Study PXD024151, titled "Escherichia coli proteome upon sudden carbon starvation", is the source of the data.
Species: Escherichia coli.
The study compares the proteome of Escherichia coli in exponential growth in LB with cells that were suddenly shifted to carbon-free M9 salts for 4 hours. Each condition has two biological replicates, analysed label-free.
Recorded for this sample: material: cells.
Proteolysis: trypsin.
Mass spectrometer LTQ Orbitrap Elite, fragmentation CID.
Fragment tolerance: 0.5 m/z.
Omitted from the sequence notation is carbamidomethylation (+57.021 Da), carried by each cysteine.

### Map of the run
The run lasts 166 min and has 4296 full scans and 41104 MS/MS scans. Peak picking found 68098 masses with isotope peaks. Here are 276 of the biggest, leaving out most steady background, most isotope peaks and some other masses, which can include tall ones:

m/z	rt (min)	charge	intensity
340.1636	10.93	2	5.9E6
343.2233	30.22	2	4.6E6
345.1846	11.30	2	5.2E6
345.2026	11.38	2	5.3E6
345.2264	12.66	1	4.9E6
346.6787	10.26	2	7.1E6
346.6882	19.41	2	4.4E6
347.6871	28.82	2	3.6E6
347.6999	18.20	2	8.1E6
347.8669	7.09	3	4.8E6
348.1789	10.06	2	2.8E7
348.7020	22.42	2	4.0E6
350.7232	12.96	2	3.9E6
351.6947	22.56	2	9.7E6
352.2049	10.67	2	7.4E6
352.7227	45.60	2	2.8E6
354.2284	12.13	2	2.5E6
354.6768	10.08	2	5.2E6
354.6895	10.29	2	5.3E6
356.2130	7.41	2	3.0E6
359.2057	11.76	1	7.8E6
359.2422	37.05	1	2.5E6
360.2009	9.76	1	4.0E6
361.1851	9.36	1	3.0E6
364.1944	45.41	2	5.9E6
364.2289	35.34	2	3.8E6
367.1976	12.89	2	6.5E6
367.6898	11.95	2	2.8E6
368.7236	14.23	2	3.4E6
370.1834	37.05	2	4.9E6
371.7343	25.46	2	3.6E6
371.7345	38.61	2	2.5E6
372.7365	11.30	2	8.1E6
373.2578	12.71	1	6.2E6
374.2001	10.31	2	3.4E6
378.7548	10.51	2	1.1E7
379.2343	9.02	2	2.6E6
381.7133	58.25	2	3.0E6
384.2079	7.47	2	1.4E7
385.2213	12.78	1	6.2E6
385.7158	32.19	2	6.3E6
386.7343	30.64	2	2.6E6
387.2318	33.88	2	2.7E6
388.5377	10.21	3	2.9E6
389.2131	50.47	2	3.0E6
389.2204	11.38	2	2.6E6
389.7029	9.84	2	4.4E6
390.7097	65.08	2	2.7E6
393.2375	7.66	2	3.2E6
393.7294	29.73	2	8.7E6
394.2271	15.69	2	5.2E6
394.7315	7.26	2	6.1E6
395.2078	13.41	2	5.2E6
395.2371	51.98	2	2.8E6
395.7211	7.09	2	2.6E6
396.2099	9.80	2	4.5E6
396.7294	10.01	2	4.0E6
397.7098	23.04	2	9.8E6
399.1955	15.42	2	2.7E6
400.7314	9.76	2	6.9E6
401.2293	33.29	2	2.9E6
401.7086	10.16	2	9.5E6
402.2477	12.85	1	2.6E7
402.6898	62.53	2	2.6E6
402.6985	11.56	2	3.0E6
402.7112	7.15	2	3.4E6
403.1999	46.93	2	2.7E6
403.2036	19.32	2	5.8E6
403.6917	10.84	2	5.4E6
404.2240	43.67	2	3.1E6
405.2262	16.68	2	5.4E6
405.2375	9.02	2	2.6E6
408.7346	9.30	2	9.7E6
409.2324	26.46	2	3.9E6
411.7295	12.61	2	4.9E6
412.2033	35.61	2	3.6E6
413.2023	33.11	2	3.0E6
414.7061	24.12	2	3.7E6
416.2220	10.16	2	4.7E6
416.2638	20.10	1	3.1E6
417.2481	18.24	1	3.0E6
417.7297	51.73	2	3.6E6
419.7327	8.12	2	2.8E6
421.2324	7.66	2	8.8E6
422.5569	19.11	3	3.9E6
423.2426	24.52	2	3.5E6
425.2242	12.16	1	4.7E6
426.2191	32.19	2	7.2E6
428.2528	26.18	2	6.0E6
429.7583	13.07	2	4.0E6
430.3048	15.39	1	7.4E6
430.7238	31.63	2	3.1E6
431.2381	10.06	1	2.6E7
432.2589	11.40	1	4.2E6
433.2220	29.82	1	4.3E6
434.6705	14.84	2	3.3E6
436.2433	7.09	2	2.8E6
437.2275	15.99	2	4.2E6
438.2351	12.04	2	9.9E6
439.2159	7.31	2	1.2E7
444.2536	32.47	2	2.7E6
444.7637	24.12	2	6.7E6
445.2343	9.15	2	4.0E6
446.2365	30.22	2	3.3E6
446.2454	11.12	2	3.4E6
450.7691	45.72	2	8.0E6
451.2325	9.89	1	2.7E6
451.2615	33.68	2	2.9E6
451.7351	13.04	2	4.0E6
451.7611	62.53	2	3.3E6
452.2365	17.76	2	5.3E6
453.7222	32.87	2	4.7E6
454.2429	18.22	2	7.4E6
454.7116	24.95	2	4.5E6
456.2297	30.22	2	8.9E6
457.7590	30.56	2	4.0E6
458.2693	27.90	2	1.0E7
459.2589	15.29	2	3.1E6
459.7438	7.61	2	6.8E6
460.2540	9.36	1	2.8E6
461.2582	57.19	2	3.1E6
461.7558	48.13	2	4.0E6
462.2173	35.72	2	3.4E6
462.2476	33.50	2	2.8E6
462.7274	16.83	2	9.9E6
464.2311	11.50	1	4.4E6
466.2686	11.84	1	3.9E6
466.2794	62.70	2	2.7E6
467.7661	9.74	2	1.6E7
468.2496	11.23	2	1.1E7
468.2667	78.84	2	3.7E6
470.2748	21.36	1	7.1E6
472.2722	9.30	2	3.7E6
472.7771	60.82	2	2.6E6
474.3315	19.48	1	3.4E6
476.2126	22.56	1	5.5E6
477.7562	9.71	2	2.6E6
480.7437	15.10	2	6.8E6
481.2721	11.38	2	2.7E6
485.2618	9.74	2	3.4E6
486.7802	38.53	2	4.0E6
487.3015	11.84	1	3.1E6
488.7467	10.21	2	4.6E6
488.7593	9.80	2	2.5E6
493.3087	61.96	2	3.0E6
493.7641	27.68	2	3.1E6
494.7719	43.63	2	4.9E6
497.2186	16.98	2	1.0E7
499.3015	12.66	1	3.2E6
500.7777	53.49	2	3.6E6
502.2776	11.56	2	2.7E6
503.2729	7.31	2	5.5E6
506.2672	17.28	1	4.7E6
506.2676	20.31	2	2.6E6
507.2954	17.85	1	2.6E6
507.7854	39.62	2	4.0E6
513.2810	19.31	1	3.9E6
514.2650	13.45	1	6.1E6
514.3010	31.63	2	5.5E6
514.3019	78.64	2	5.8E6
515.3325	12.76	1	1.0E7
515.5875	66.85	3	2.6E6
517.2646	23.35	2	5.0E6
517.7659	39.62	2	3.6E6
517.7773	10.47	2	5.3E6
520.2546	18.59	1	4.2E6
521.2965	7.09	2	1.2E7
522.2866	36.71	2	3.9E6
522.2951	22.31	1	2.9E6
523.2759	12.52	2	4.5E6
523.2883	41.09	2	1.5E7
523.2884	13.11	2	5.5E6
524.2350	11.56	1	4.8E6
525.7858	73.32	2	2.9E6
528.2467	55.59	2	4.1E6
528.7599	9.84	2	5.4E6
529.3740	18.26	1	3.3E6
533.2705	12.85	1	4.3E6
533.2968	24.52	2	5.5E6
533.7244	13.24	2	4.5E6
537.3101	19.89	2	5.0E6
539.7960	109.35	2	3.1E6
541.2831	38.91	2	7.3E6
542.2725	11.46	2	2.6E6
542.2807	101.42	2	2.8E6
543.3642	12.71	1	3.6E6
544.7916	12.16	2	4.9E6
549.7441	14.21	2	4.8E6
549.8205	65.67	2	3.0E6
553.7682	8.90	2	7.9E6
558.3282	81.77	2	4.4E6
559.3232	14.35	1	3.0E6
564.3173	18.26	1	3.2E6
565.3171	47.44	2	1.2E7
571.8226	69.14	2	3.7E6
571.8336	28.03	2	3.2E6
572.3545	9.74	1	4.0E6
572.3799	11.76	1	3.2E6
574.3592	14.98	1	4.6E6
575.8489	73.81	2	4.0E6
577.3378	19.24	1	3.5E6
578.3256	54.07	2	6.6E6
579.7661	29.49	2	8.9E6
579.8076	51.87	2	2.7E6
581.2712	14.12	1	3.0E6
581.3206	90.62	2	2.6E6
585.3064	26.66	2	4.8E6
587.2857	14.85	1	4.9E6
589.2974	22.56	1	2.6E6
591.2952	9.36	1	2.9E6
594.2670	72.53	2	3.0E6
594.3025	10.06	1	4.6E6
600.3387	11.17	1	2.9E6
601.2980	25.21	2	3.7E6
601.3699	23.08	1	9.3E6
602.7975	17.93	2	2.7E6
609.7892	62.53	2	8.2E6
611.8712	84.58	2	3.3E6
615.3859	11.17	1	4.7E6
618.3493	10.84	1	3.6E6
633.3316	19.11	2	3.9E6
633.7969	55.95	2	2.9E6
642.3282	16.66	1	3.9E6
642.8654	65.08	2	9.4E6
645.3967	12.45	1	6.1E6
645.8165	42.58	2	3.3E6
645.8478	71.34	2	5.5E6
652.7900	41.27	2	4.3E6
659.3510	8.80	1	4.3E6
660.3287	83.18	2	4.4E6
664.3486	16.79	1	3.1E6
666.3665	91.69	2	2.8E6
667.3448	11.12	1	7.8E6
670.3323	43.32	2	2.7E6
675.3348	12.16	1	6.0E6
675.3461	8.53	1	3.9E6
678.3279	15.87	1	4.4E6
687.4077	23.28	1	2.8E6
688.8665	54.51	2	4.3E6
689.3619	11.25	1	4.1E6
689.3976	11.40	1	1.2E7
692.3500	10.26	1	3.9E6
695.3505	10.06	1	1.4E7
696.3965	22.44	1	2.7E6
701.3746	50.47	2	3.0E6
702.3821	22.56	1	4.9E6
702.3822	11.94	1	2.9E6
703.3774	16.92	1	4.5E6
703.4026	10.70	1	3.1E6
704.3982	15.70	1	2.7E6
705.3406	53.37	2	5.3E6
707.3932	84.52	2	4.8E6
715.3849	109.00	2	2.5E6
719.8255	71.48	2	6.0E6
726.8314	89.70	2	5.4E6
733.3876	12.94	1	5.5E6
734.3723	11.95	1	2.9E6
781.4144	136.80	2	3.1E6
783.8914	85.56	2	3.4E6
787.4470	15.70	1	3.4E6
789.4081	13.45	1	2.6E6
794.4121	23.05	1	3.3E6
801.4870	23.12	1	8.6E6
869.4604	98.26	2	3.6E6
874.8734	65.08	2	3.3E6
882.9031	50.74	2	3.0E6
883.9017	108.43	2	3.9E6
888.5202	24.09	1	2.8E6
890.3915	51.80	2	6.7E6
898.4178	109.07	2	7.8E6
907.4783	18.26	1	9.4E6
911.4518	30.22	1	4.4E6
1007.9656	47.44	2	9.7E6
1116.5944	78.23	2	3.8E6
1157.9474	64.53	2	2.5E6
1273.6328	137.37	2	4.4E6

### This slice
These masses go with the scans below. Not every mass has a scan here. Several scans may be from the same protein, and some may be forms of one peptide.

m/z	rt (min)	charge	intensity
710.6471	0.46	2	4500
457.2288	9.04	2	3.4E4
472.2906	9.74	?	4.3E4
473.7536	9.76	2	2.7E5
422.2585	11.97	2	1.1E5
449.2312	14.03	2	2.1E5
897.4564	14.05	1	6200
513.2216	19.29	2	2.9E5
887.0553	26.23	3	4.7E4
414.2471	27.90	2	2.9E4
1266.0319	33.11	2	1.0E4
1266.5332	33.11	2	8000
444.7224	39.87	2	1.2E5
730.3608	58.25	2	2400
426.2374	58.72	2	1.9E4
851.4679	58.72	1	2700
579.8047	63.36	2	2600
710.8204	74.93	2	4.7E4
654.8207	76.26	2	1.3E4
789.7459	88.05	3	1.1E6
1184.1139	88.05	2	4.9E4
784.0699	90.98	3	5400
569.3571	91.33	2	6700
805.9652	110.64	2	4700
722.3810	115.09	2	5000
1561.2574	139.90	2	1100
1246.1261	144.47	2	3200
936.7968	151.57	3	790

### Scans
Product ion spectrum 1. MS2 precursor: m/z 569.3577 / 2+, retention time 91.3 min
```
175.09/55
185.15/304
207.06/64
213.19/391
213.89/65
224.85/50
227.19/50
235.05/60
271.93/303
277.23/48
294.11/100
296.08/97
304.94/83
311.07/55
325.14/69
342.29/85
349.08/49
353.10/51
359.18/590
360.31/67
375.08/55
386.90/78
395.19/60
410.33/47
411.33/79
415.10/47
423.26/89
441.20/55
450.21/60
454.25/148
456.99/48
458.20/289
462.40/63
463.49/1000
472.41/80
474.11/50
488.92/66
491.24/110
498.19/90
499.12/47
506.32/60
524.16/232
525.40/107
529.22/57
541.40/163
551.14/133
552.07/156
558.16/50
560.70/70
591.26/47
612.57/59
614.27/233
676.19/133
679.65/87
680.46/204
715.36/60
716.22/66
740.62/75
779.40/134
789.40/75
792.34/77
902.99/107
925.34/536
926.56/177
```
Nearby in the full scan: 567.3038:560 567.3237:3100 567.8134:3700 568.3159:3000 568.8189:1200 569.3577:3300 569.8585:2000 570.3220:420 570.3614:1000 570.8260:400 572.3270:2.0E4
Likeliest peptide: VLPLTGVVSPR
Chance of being right: 99%
Source protein: Translocation and assembly module subunit TamA (tamA, P0ADE5)
Identified fragments: 175.09: y1; 185.15: a2; 213.19: b2; 271.93: y2; 359.18: y3; 360.31: y3+i; 395.19: a4; 423.26: b4; 441.20: y4-NH3; 454.25: y9-H2O^2; 458.20: y4; 463.49: y9^2; 506.32: b5-H2O; 524.16: b5; 614.27: y6; 680.46: b7; 715.36: y7; 779.40: b8; 925.34: y9

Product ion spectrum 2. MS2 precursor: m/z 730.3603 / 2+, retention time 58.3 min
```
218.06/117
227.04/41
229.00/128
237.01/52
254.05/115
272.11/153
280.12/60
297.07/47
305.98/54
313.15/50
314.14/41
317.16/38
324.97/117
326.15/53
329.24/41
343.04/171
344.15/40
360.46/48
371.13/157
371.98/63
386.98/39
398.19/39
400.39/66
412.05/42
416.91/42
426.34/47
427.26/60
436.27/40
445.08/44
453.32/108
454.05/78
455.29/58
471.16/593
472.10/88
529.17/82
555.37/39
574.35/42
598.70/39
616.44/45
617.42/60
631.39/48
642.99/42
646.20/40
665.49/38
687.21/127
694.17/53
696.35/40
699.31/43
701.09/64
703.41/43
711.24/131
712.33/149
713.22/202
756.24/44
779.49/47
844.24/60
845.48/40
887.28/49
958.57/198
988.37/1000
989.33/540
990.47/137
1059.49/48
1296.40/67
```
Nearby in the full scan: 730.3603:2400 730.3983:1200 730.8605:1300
Likeliest peptide: [Gln->pyro-Glu]-QMQMNAQAEKVAK
Chance of being right: 99%
Source protein: Outer membrane protein assembly factor BamD (bamD, P0AC04)
Identified fragments: 218.06: y2; 317.16: y3; 343.04: a3; 371.13: b3; 427.26: y4-H2O; 471.16: y9-H2O^2; 574.35: y5; 687.21: b6; 958.57: y9

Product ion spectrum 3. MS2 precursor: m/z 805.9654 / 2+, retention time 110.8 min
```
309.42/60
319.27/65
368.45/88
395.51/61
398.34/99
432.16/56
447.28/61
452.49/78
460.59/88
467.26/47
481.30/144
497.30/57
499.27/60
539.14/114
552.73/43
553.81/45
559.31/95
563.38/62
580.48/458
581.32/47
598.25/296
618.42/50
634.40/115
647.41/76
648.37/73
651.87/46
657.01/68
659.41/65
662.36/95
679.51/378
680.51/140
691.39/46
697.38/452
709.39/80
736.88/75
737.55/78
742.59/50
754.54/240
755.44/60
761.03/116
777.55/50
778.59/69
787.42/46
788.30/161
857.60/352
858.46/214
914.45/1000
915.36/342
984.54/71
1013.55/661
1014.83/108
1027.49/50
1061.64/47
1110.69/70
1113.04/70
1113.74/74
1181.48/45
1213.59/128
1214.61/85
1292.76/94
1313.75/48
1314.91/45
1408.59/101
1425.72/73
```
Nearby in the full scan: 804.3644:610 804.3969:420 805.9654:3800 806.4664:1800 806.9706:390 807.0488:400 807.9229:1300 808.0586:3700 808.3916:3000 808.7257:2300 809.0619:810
Likeliest peptide: GQLVTVVGPITGAVDGK
Chance of being right: 99%
Source protein: Uncharacterized lipoprotein YeaY (yeaY, P0AA91)
Identified fragments: 319.27: y3; 398.34: b4; 481.30: b5-H2O; 499.27: b5; 580.48: b6-H2O; 598.25: b6; 647.41: y7; 657.01: y14^2; 679.51: b7-H2O; 697.38: b7; 737.55: b8-NH3; 754.54: b8; 755.44: b8+i; 777.55: y16^2; 857.60: y9; 858.46: y9+i; 914.45: y10; 915.36: y10+i; 1013.55: y11; 1213.59: y13; 1214.61: y13+i; 1292.76: b14; 1425.72: y15

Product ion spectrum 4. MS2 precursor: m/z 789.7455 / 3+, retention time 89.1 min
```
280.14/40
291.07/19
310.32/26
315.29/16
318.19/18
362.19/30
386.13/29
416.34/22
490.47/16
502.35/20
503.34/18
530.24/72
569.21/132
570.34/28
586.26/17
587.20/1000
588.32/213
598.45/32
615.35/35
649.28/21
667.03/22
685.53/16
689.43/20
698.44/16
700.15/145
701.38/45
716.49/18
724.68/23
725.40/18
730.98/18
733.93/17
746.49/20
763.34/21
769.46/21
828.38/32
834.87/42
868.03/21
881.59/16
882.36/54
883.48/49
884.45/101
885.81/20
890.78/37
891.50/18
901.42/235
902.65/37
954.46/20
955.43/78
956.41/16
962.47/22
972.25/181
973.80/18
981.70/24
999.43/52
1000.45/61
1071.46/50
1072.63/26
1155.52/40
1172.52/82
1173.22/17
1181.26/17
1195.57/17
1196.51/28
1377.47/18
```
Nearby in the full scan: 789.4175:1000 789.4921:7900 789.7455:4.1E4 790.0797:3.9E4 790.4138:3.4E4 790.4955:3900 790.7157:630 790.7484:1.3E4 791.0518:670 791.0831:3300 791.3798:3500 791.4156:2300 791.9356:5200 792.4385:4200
Likeliest peptide: SQTVHFQGNPVTVANSIPQAGSK
Chance of being right: 99%
Source protein: Thiol peroxidase (tpx, P0A864)
Identified fragments: 362.19: y4; 569.21: y6-H2O; 570.34: y6-H2O+i; 587.20: y6; 588.32: y6+i; 598.45: b11^2; 689.43: b13-H2O^2; 700.15: b6 or y7; 769.46: y8-H2O; 828.38: b7; 884.45: y9-NH3; 890.78: b17^2; 901.42: y9; 954.46: y10-H2O; 955.43: y10-NH3; 956.41: y10-NH3+i; 972.25: y10; 999.43: b9; 1071.46: y11; 1072.63: y11+i; 1155.52: y12-NH3; 1172.52: y12; 1195.57: b11

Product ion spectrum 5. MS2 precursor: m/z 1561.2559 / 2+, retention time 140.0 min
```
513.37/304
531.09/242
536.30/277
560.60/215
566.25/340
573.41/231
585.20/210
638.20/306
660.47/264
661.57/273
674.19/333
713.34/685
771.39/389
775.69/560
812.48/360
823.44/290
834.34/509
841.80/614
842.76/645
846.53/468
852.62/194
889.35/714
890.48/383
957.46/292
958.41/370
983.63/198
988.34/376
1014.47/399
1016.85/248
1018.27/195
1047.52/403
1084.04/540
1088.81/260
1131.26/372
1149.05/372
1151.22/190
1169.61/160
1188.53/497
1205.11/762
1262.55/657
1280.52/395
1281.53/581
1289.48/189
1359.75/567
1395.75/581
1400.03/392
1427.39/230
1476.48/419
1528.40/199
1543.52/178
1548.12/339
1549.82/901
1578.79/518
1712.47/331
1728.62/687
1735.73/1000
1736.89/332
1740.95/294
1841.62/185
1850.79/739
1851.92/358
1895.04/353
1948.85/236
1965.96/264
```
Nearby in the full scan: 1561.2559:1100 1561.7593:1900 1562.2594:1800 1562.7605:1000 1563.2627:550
Likeliest peptide: ANIMPGEPGFAADDSVGVLEYVNDEGVTVR
Chance of being right: 90%
Source protein: Uncharacterized oxidoreductase YhhX (yhhX, P46853)
Identified fragments: 531.09: y5; 566.25: b6-H2O; 660.47: y6; 713.34: b7; 889.35: y8; 890.48: y8+i; 983.63: y18^2; 988.34: y9; 1014.47: b10; 1151.22: y10; 1205.11: y23^2; 1280.52: y11; 1549.82: y14; 1728.62: b18; 1735.73: y16; 1736.89: y16+i; 1841.62: b19; 1850.79: y17; 1851.92: y17+i; 1948.85: y18-NH3; 1965.96: y18

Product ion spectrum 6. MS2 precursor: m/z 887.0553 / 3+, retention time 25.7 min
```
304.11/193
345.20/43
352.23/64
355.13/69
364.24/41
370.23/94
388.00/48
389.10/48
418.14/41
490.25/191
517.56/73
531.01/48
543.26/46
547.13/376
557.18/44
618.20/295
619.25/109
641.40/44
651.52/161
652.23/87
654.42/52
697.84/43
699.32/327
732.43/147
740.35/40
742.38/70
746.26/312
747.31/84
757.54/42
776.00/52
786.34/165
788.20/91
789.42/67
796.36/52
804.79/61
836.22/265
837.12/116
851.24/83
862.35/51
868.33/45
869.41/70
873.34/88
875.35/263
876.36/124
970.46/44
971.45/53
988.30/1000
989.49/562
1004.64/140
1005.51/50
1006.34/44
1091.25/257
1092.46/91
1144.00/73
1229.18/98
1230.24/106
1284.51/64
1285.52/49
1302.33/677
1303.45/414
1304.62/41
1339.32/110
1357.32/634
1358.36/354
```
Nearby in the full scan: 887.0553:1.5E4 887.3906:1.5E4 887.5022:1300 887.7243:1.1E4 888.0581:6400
Likeliest peptide: KDEPTQSSDPGSQPNSEEQAGGEER
Chance of being right: 99%
Source protein: ATP-dependent Clp protease ATP-binding subunit ClpA (clpA, P0ABI1)
Identified fragments: 304.11: y2; 345.20: a3; 355.13: b3-H2O; 490.25: y4; 547.13: y5; 618.20: y6; 619.25: y6+i; 651.52: y12^2; 699.32: b6; 746.26: y7; 747.31: y7+i; 786.34: b7; 788.20: y15^2; 836.22: y16^2; 873.34: b8; 875.35: y8; 876.36: y8+i; 970.46: b9-H2O; 988.30: b9; 989.49: b9+i; 1091.25: y10; 1144.00: y22^2; 1284.51: y12-H2O; 1285.52: y12-H2O+i; 1302.33: y12; 1303.45: y12+i; 1357.32: b13; 1358.36: b13+i

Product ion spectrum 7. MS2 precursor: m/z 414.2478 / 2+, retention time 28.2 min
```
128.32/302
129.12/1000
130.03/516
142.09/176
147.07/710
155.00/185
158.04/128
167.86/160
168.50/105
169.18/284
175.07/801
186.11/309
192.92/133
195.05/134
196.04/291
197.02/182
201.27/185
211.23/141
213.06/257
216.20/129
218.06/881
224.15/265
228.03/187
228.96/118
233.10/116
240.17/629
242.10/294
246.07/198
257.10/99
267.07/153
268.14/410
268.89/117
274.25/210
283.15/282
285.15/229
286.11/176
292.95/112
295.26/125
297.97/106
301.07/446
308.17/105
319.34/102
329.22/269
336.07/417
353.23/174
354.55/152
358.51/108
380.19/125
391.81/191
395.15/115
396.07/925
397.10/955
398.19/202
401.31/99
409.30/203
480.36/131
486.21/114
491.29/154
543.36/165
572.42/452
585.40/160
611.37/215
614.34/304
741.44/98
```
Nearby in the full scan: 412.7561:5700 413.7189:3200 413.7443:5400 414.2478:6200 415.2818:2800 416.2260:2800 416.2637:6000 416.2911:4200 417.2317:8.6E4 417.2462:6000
Likeliest peptide: none found

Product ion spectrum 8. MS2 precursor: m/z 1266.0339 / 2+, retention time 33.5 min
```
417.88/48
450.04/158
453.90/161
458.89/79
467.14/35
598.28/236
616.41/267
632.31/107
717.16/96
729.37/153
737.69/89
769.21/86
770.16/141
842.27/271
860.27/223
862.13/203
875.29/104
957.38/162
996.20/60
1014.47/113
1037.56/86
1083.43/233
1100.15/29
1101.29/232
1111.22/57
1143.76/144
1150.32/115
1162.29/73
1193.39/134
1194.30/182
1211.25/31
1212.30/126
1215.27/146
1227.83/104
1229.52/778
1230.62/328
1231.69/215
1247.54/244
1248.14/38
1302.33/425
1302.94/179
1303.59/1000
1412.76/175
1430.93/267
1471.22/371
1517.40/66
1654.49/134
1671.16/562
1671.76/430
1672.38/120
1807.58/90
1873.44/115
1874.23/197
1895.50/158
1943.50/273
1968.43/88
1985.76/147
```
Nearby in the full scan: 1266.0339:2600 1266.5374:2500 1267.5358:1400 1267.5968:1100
Relative to scan 6, this peptide measures about 128.09 Da lighter. The peaks in common include that scan's y8 and y12. Shifted by that mass: that scan's b9 to 860.27 (b8 here), b13 to 1229.52 (b12 here).
Likeliest peptide: DEPTQSSDPGSQPNSEEQAGGEER
Chance of being right: 90%
Source protein: ATP-dependent Clp protease ATP-binding subunit ClpA (clpA, P0ABI1)
Identified fragments: 729.37: y7-NH3; 842.27: b8-H2O; 860.27: b8; 875.29: y8; 957.38: b9; 996.20: b10-H2O; 1014.47: b10; 1083.43: b11-H2O; 1101.29: b11; 1229.52: b12; 1230.62: b12+i; 1302.33: y12; 1412.76: y13-H2O or a14; 1671.76: y16

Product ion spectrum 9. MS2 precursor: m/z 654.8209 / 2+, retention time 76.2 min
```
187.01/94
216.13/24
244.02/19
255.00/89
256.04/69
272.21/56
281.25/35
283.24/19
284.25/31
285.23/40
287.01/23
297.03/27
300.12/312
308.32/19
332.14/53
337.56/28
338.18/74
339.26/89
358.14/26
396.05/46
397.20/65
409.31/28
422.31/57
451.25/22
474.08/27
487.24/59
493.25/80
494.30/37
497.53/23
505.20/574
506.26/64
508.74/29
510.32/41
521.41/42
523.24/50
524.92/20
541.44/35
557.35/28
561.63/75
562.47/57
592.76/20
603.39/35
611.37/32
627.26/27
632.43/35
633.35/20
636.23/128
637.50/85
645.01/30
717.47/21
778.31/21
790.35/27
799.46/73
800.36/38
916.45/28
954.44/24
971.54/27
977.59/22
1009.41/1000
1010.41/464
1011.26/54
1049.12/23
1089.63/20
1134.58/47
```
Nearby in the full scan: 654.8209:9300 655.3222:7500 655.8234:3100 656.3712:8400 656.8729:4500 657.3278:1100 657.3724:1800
Likeliest peptide: DALPLM[Oxidation]ENAYR
Chance of being right: 99%
Source protein: Outer membrane protein assembly factor BamD (bamD, P0AC04)
Identified fragments: 187.01: b2; 272.21: a3; 300.12: b3; 338.18: y2; 397.20: b4; 409.31: y3; 493.25: b5-NH3; 505.20: y4-H2O or y8^2; 510.32: b5; 523.24: y4; 799.46: y6; 800.36: y6+i; 954.44: b9-NH3; 971.54: b9; 1009.41: y8; 1010.41: y8+i; 1134.58: b10

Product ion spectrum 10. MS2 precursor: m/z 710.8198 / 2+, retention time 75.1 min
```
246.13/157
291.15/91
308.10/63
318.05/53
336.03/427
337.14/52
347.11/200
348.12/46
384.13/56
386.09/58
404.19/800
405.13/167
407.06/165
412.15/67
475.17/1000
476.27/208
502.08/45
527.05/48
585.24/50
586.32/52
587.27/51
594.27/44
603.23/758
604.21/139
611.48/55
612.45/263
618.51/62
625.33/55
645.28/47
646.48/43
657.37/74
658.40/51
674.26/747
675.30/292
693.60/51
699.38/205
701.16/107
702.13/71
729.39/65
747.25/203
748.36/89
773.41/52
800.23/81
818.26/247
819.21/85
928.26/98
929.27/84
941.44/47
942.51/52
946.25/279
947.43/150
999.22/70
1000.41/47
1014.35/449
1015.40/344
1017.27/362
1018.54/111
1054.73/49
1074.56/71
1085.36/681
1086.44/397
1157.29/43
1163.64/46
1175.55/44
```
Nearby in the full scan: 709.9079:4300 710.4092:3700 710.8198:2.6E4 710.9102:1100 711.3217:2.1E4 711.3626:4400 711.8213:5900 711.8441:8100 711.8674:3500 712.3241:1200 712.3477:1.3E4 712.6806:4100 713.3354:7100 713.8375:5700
Likeliest peptide: DGYAD[Dehydrated]GWAQAGTAR
Chance of being right: 85%
Source protein: Large ribosomal subunit protein uL6 (rplF, P0AG57)
Identified fragments: 246.13: y2; 308.10: a3; 318.05: b3-H2O; 336.03: b3; 347.11: y3; 386.09: y4-H2O; 404.19: y4; 405.13: y4+i; 407.06: b4; 475.17: y5; 476.27: y5+i; 585.24: y6-H2O; 603.23: y6; 604.21: y6+i; 674.26: y7; 675.30: y7+i; 747.25: b7; 748.36: b7+i; 800.23: b8-H2O; 818.26: b8; 819.21: b8+i; 928.26: b9-H2O; 946.25: b9; 947.43: b9+i; 999.22: b10-H2O; 1014.35: y10; 1015.40: y10+i; 1017.27: b10; 1085.36: y11; 1086.44: y11+i; 1157.29: b12-H2O

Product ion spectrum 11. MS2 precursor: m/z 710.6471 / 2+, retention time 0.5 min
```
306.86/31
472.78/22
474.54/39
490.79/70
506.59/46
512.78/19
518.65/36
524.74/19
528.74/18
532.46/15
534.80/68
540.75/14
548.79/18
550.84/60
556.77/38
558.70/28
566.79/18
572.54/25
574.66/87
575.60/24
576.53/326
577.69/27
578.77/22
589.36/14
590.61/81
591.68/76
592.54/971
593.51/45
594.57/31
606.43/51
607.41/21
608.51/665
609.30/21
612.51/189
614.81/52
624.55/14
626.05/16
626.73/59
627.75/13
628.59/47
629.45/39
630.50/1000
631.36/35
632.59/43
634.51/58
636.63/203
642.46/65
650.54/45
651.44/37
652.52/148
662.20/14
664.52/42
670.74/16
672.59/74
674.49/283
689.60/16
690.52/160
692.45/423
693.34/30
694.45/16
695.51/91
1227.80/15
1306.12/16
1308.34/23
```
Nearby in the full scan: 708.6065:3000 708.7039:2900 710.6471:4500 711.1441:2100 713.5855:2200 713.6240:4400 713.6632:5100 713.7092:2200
Likeliest peptide: unassigned

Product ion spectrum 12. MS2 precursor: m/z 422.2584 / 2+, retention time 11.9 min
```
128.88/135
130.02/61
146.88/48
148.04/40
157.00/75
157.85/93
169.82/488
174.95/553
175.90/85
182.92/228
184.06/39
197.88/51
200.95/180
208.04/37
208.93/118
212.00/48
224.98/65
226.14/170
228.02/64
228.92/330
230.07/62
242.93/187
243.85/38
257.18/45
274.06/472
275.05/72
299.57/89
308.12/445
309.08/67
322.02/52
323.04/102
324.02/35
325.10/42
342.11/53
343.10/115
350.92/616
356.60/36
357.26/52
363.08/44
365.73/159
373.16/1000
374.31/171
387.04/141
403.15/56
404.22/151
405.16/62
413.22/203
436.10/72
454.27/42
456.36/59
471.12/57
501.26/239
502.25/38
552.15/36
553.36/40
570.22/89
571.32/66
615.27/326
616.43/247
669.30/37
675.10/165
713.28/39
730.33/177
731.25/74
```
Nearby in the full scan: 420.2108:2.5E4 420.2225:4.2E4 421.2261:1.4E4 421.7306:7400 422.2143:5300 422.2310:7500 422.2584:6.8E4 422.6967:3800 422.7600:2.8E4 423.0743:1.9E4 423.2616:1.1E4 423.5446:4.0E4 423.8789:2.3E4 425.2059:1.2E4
Likeliest peptide: IDNKVVR
Chance of being right: 99%
Source protein: D-galactose/methyl-galactoside binding periplasmic protein MglB (mglB, P0AEE5)
Identified fragments: 157.00: y1-H2O; 174.95: y1; 200.95: a2; 228.92: b2; 274.06: y2; 308.12: y5^2; 325.10: b3-H2O; 343.10: b3; 365.73: y6^2; 373.16: y3; 374.31: y3+i; 413.22: prec-H2O^2; 471.12: b4; 501.26: y4; 502.25: y4+i; 552.15: b5-H2O; 570.22: b5; 615.27: y5; 669.30: b6; 713.28: y6-NH3; 730.33: y6; 731.25: y6+i

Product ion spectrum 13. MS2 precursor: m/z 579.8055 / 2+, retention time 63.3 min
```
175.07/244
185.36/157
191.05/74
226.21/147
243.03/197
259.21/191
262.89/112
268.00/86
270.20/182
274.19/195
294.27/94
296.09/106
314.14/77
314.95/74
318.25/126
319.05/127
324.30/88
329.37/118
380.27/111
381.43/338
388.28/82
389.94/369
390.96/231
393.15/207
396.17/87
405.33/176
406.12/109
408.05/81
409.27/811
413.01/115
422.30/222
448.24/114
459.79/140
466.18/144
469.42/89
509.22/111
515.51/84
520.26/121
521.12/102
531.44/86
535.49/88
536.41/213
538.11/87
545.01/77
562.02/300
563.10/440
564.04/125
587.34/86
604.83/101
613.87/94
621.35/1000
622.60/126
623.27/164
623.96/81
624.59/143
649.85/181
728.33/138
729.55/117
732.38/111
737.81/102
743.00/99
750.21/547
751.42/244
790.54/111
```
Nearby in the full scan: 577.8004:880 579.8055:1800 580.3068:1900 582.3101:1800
Likeliest peptide: [Gln->pyro-Glu]-QLALECASKR
Chance of being right: 90%
Source protein: Anaerobic ribonucleoside-triphosphate reductase (nrdD, P28903)
Identified fragments: 175.07: y1; 268.00: a3; 296.09: b3; 389.94: y3; 409.27: b4; 520.26: b5-H2O; 538.11: b5; 621.35: y5; 750.21: y6

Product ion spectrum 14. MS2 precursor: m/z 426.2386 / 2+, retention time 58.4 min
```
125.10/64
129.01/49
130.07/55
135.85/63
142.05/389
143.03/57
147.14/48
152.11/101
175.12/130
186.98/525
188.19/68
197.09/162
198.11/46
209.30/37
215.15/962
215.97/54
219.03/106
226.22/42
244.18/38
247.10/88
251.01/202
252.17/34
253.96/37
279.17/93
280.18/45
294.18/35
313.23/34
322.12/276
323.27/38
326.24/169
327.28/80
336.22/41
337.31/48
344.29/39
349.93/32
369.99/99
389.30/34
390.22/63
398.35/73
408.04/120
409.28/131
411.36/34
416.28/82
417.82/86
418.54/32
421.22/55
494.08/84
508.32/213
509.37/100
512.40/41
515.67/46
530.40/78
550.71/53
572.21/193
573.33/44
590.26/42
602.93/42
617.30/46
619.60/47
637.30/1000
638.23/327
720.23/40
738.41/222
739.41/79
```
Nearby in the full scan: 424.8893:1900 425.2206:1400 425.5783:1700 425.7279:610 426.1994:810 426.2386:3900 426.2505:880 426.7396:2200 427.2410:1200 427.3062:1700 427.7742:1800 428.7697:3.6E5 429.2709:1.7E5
Likeliest peptide: ITESVFR
Chance of being right: 99%
Source protein: Chromosome partition protein MukE (mukE, P22524)
Identified fragments: 175.12: y1; 186.98: a2; 197.09: b2-H2O; 215.15: b2; 322.12: y2; 326.24: b3-H2O; 344.29: b3; 369.99: y6^2; 421.22: y3; 508.32: y4; 530.40: b5; 637.30: y5; 638.23: y5+i; 738.41: y6; 739.41: y6+i

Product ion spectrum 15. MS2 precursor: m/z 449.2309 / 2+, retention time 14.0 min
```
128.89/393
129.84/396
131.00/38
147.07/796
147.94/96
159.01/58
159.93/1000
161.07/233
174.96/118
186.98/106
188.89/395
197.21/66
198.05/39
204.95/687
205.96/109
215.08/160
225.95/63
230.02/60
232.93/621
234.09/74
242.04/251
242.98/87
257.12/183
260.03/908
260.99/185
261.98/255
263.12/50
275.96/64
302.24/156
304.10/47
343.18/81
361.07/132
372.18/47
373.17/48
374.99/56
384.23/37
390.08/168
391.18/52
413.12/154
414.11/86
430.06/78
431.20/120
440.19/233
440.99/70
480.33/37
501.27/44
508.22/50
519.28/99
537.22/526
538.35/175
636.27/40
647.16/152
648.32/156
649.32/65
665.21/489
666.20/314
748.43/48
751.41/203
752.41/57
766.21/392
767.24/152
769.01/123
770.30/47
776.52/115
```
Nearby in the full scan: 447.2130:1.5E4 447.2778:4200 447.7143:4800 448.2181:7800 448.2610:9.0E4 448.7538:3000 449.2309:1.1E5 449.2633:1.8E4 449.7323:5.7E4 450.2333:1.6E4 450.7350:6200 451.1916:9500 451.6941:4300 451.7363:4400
Likeliest peptide: MTQFKDK
Chance of being right: 99%
Source protein: Tryptophan--tRNA ligase (trpS, P00954)
Identified fragments: 128.89: y1-H2O; 147.07: y1; 204.95: a2; 232.93: b2; 261.98: y2; 361.07: b3; 372.18: y3-H2O; 373.17: y3-NH3; 390.08: y3; 391.18: y3+i; 440.19: prec-H2O^2; 508.22: b4; 537.22: y4; 538.35: y4+i; 636.27: b5; 665.21: y5; 766.21: y6; 767.24: y6+i

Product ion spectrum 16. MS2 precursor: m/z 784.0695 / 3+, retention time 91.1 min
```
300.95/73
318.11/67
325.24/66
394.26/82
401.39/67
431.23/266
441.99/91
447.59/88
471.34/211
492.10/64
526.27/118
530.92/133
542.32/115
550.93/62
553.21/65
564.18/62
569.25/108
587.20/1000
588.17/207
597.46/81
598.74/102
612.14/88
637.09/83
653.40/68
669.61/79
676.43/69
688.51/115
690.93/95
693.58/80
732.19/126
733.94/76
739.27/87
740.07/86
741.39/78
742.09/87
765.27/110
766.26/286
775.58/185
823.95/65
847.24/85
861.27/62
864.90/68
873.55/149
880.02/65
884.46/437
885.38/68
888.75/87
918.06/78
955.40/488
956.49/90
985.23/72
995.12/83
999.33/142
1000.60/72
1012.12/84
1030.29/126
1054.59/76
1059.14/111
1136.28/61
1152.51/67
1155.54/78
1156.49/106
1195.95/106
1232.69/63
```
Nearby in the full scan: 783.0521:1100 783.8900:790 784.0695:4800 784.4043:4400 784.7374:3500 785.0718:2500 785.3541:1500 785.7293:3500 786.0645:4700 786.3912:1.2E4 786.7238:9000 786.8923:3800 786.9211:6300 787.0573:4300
Relative to scan 4, the neutral mass is about 17.03 Da lighter. Recurring here: that scan's b9, b11^2 and y6. Moved by the same mass: scan 4's y9 to 884.46, y10 to 955.40, y11 to 1054.59, y12 to 1155.54.
Likeliest peptide: SQTVHFQGNPVTVAN[Ammonia-loss]SIPQAGSK
Chance of being right: 85%
Source protein: Thiol peroxidase (tpx, P0A864)
Identified fragments: 394.26: y8^2; 553.21: b5; 569.25: y6-H2O or y12-H2O^2; 587.20: y6; 588.17: y6+i; 598.74: b11^2; 676.43: y14^2; 873.55: b17-H2O^2; 884.46: y9; 955.40: y10; 956.49: y10+i; 995.12: b19^2; 999.33: b9; 1030.29: b20^2; 1054.59: y11; 1059.14: b21^2 or y21-H2O^2; 1155.54: y12

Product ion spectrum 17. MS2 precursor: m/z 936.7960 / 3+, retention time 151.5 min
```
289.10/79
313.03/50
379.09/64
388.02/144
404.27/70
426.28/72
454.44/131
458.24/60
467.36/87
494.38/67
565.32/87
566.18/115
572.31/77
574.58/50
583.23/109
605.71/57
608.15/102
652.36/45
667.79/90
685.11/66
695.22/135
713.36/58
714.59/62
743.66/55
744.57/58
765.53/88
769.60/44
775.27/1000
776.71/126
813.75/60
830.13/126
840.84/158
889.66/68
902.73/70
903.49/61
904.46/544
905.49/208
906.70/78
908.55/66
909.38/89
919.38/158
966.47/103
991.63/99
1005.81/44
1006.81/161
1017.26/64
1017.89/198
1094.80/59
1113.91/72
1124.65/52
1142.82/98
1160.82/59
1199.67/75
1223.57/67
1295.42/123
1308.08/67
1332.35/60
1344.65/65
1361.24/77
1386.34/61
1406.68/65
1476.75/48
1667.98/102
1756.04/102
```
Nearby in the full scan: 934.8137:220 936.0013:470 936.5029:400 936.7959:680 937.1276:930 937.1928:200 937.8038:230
Likeliest peptide: VDARQDQTDIEMFELLEPIADGFR
Chance of being right: 99%
Source protein: Catalase-peroxidase 1 (katG1, Q7A978) (or a close relative)
Identified fragments: 494.38: y4; 565.32: y5; 566.18: y10^2; 695.22: y12-H2O^2; 769.60: y13^2; 775.27: y7 or b13^2; 904.46: y8; 905.49: y8+i; 1017.89: b17^2 or y9; 1124.65: b10-H2O; 1142.82: b10; 1406.68: y12

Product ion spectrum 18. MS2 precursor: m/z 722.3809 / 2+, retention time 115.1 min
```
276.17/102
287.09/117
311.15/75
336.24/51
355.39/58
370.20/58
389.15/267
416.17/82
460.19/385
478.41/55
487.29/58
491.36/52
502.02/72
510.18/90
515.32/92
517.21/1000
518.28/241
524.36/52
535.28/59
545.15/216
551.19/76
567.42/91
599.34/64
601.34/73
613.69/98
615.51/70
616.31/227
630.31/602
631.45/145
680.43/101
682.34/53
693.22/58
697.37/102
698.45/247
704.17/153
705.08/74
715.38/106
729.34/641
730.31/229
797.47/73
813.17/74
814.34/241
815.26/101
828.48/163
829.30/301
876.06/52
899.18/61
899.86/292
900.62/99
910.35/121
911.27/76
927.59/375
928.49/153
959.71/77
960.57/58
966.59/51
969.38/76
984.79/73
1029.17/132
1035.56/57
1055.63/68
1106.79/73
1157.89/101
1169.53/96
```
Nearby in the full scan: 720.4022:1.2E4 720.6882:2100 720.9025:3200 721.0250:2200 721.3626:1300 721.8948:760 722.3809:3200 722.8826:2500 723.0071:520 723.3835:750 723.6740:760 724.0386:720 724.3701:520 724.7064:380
Likeliest peptide: NGDEEAVVLGAITR
Chance of being right: 99%
Source protein: Isochorismate synthase MenF (menF, P38051)
Identified fragments: 276.17: y2; 287.09: b3; 389.15: y3; 416.17: b4; 460.19: y4; 517.21: y5; 518.28: y5+i; 545.15: b5; 599.34: b6-NH3; 616.31: b6; 630.31: y6; 631.45: y6+i; 697.37: b7-H2O; 715.38: b7; 729.34: y7; 730.31: y7+i; 814.34: b8; 815.26: b8+i; 828.48: y8; 910.35: b9-NH3; 911.27: b9-NH3+i; 927.59: b9; 928.49: b9+i; 966.59: b10-H2O; 1055.63: b11

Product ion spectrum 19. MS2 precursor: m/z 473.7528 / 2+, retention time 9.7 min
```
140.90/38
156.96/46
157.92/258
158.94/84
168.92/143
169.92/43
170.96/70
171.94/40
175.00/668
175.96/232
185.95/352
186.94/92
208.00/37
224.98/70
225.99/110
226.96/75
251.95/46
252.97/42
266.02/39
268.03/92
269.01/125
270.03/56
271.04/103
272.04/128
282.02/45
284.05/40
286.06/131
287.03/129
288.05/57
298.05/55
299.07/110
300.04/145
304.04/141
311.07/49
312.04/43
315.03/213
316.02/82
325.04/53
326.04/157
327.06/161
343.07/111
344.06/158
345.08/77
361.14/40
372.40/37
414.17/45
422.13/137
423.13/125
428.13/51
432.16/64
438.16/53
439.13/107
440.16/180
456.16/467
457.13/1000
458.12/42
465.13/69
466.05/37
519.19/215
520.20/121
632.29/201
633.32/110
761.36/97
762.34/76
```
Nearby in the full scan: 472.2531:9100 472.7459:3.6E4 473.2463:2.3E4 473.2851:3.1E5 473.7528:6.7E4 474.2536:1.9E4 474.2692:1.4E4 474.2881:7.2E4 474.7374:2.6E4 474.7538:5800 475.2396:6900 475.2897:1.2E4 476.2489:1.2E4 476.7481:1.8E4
Likeliest peptide: NAELSKER
Chance of being right: 99%
Source protein: Pole-localizer protein TmaR (tmaR, P0A8M8)
Identified fragments: 156.96: y1-H2O; 157.92: a2 or y1-NH3; 168.92: b2-NH3; 175.00: y1; 185.95: b2; 286.06: y2-H2O; 298.05: b3-NH3; 304.04: y2; 315.03: b3; 414.17: y3-H2O; 428.13: b4; 432.16: y3; 519.19: y4; 632.29: y5; 633.32: y5+i; 761.36: y6

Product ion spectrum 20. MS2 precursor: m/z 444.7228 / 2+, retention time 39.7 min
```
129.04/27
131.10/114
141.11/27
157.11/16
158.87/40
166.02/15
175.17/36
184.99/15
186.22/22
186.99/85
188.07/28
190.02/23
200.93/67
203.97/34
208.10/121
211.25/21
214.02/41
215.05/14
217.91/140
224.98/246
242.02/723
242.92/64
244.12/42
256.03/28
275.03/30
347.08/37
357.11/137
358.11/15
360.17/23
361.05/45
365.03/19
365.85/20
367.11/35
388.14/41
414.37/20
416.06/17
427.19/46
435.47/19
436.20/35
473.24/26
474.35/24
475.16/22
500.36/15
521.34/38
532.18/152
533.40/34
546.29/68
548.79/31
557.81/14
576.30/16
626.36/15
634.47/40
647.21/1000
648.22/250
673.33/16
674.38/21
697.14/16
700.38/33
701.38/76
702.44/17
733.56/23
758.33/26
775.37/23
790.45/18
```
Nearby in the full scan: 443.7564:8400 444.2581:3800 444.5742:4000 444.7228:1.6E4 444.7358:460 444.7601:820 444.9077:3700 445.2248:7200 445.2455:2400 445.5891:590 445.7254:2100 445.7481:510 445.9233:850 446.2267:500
Likeliest peptide: LQDGNWR
Chance of being right: 99%
Source protein: Outer membrane protein assembly factor BamD (bamD, P0AC04)
Identified fragments: 175.17: y1; 214.02: a2; 224.98: b2-NH3; 242.02: b2; 357.11: b3; 358.11: b3+i; 361.05: y2; 388.14: y6^2; 475.16: y3; 532.18: y4; 647.21: y5; 648.22: y5+i; 758.33: y6-NH3; 775.37: y6

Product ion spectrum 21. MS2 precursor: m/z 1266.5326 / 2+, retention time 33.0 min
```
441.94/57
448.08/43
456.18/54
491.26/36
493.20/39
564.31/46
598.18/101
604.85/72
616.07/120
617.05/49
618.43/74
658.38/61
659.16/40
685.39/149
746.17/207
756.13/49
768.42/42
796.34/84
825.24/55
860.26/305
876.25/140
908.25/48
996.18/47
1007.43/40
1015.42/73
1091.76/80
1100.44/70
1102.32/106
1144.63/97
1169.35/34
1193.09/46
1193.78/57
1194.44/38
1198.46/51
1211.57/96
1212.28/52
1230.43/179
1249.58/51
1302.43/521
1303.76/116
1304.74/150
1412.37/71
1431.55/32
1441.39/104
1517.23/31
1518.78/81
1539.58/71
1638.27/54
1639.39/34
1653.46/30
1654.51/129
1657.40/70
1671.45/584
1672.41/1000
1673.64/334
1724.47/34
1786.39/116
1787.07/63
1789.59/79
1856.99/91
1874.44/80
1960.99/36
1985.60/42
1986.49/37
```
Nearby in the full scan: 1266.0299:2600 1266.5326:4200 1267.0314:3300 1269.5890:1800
Relative to scan 6, this peptide measures about 127.09 Da lighter. Shared peaks include that scan's y7 and y12. Moved by the same mass: scan 6's b13 to 1230.43 (b12 here).
Likeliest peptide: DEPTQSSDPGSQ[Deamidated]PNSEEQAGGEER
Chance of being right: 60%
Other contenders: DEPTQ[Deamidated]SSDPGSQPNSEEQAGGEER (20%); DEPTQSSDPGSQPNSEEQAGGEER with an M+1 precursor (5%)
Source protein: ATP-dependent Clp protease ATP-binding subunit ClpA (clpA, P0ABI1), if the peptide is right
Identified fragments, taking the likeliest candidate: 746.17: y7; 860.26: b8; 996.18: b10-H2O; 1144.63: y22^2; 1212.28: b12-H2O; 1230.43: b12; 1302.43: y12; 1431.55: y13; 1441.39: b14; 1518.78: y14; 1654.51: y16-H2O; 1657.40: b16; 1672.41: y16; 1786.39: b17; 1874.44: y18; 1985.60: b19; 1986.49: b19+i

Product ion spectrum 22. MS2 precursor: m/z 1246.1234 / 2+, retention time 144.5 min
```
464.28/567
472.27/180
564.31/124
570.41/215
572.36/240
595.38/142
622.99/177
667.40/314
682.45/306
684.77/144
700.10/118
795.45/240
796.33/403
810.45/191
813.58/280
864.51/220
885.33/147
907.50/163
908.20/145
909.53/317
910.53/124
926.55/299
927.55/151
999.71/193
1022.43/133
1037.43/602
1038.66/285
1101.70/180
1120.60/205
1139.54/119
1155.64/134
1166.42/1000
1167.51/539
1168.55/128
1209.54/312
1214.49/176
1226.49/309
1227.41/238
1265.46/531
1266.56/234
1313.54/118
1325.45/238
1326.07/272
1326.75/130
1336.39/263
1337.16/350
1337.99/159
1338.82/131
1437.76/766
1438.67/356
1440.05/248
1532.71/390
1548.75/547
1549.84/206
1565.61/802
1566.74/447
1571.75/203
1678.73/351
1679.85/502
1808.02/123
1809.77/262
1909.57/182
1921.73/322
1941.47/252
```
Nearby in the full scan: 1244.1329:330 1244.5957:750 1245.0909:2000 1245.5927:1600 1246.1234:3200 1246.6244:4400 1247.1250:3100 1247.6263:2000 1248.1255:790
Likeliest peptide: NQVDINEIQTAVENQLMSGPYK
Chance of being right: 99%
Source protein: Anaerobic ribonucleoside-triphosphate reductase (nrdD, P28903)
Identified fragments: 464.28: y4; 570.41: b5; 682.45: y6; 795.45: y7; 796.33: b7-NH3; 908.20: b8-H2O; 926.55: b8; 927.55: b8+i; 1037.43: y9; 1155.64: b10; 1166.42: y10; 1167.51: y10+i; 1209.54: b11-NH3; 1226.49: b11; 1227.41: b11+i; 1265.46: y11; 1266.56: y11+i; 1325.45: b12; 1336.39: y12; 1437.76: y13; 1438.67: y13+i; 1565.61: y14; 1566.74: y14+i; 1678.73: y15; 1808.02: y16; 1809.77: b16; 1921.73: y17

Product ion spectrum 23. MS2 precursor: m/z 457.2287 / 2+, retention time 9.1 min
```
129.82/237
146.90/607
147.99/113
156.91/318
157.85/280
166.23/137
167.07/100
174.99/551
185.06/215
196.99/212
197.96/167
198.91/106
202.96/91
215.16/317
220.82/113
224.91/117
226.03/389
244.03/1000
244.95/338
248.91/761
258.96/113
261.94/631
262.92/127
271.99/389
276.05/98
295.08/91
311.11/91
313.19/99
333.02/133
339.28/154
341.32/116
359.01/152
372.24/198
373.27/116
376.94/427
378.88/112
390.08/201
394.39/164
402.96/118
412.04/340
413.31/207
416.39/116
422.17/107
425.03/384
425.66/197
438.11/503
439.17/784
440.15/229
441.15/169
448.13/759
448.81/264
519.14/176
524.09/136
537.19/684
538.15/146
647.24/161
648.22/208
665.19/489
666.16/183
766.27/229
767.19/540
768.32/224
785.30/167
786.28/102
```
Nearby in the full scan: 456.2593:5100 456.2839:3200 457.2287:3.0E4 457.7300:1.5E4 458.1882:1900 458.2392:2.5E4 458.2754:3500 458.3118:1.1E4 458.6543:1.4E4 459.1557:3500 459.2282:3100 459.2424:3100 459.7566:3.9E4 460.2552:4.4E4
Relative to scan 15, this peptide measures about 16.00 Da heavier. Recurring here: scan 15's y1, y2, y3, y4, y5 and y6. Shifted by that mass: scan 15's b2 to 248.91, b3 to 376.94, b4 to 524.09.
Likeliest peptide: M[Oxidation]TQFKDK
Chance of being right: 99%
Source protein: Tryptophan--tRNA ligase (trpS, P00954)
Identified fragments: 146.90: y1; 248.91: b2; 261.94: y2; 333.02: y5^2; 359.01: b3-H2O; 376.94: b3; 390.08: y3; 448.13: prec-H2O^2; 519.14: y4-H2O; 524.09: b4; 537.19: y4; 538.15: y4+i; 647.24: y5-H2O; 648.22: y5-NH3; 665.19: y5; 666.16: y5+i; 766.27: y6; 767.19: b6; 768.32: b6+i

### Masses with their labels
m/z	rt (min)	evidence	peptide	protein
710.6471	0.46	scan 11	not assigned	-
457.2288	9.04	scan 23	M[Oxidation]TQFKDK	trpS
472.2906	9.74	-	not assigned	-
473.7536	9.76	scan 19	NAELSKER	tmaR
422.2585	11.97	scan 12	IDNKVVR	mglB
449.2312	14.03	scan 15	MTQFKDK	trpS
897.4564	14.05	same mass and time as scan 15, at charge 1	MTQFKDK	trpS
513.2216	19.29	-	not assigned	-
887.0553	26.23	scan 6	KDEPTQSSDPGSQPNSEEQAGGEER	clpA
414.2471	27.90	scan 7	not assigned	-
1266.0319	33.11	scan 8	DEPTQSSDPGSQPNSEEQAGGEER	clpA
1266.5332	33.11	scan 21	DEPTQSSDPGSQ[Deamidated]PNSEEQAGGEER (uncertain)	clpA, if the peptide is right
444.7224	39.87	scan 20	LQDGNWR	bamD
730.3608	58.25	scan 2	[Gln->pyro-Glu]-QMQMNAQAEKVAK	bamD
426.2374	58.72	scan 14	ITESVFR	mukE
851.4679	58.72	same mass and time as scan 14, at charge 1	ITESVFR	mukE
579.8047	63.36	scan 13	[Gln->pyro-Glu]-QLALECASKR	nrdD
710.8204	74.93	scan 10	DGYAD[Dehydrated]GWAQAGTAR	rplF
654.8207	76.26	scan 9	DALPLM[Oxidation]ENAYR	bamD
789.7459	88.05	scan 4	SQTVHFQGNPVTVANSIPQAGSK	tpx
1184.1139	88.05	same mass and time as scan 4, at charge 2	SQTVHFQGNPVTVANSIPQAGSK	tpx
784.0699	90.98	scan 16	SQTVHFQGNPVTVAN[Ammonia-loss]SIPQAGSK	tpx
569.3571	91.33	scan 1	VLPLTGVVSPR	tamA
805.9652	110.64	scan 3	GQLVTVVGPITGAVDGK	yeaY
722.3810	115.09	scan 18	NGDEEAVVLGAITR	menF
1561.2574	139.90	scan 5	ANIMPGEPGFAADDSVGVLEYVNDEGVTVR	yhhX
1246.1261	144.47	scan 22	NQVDINEIQTAVENQLMSGPYK	nrdD
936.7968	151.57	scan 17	VDARQDQTDIEMFELLEPIADGFR	katG1 (or a close relative)

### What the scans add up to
- Scans 2, 9 and 20: 3 peptides of Outer membrane protein assembly factor BamD (bamD, P0AC04). These scans cover residues 43-49 and 213-236 of its 245 residues.
- Scans 6 and 8: 2 peptides of ATP-dependent Clp protease ATP-binding subunit ClpA (clpA, P0ABI1). These scans cover residues 144-168 of its 758 residues. Scan 21 may belong here too.
- Scans 13 and 22: 2 peptides of Anaerobic ribonucleoside-triphosphate reductase (nrdD, P28903). These scans cover residues 54-75 and 351-360 of its 712 residues.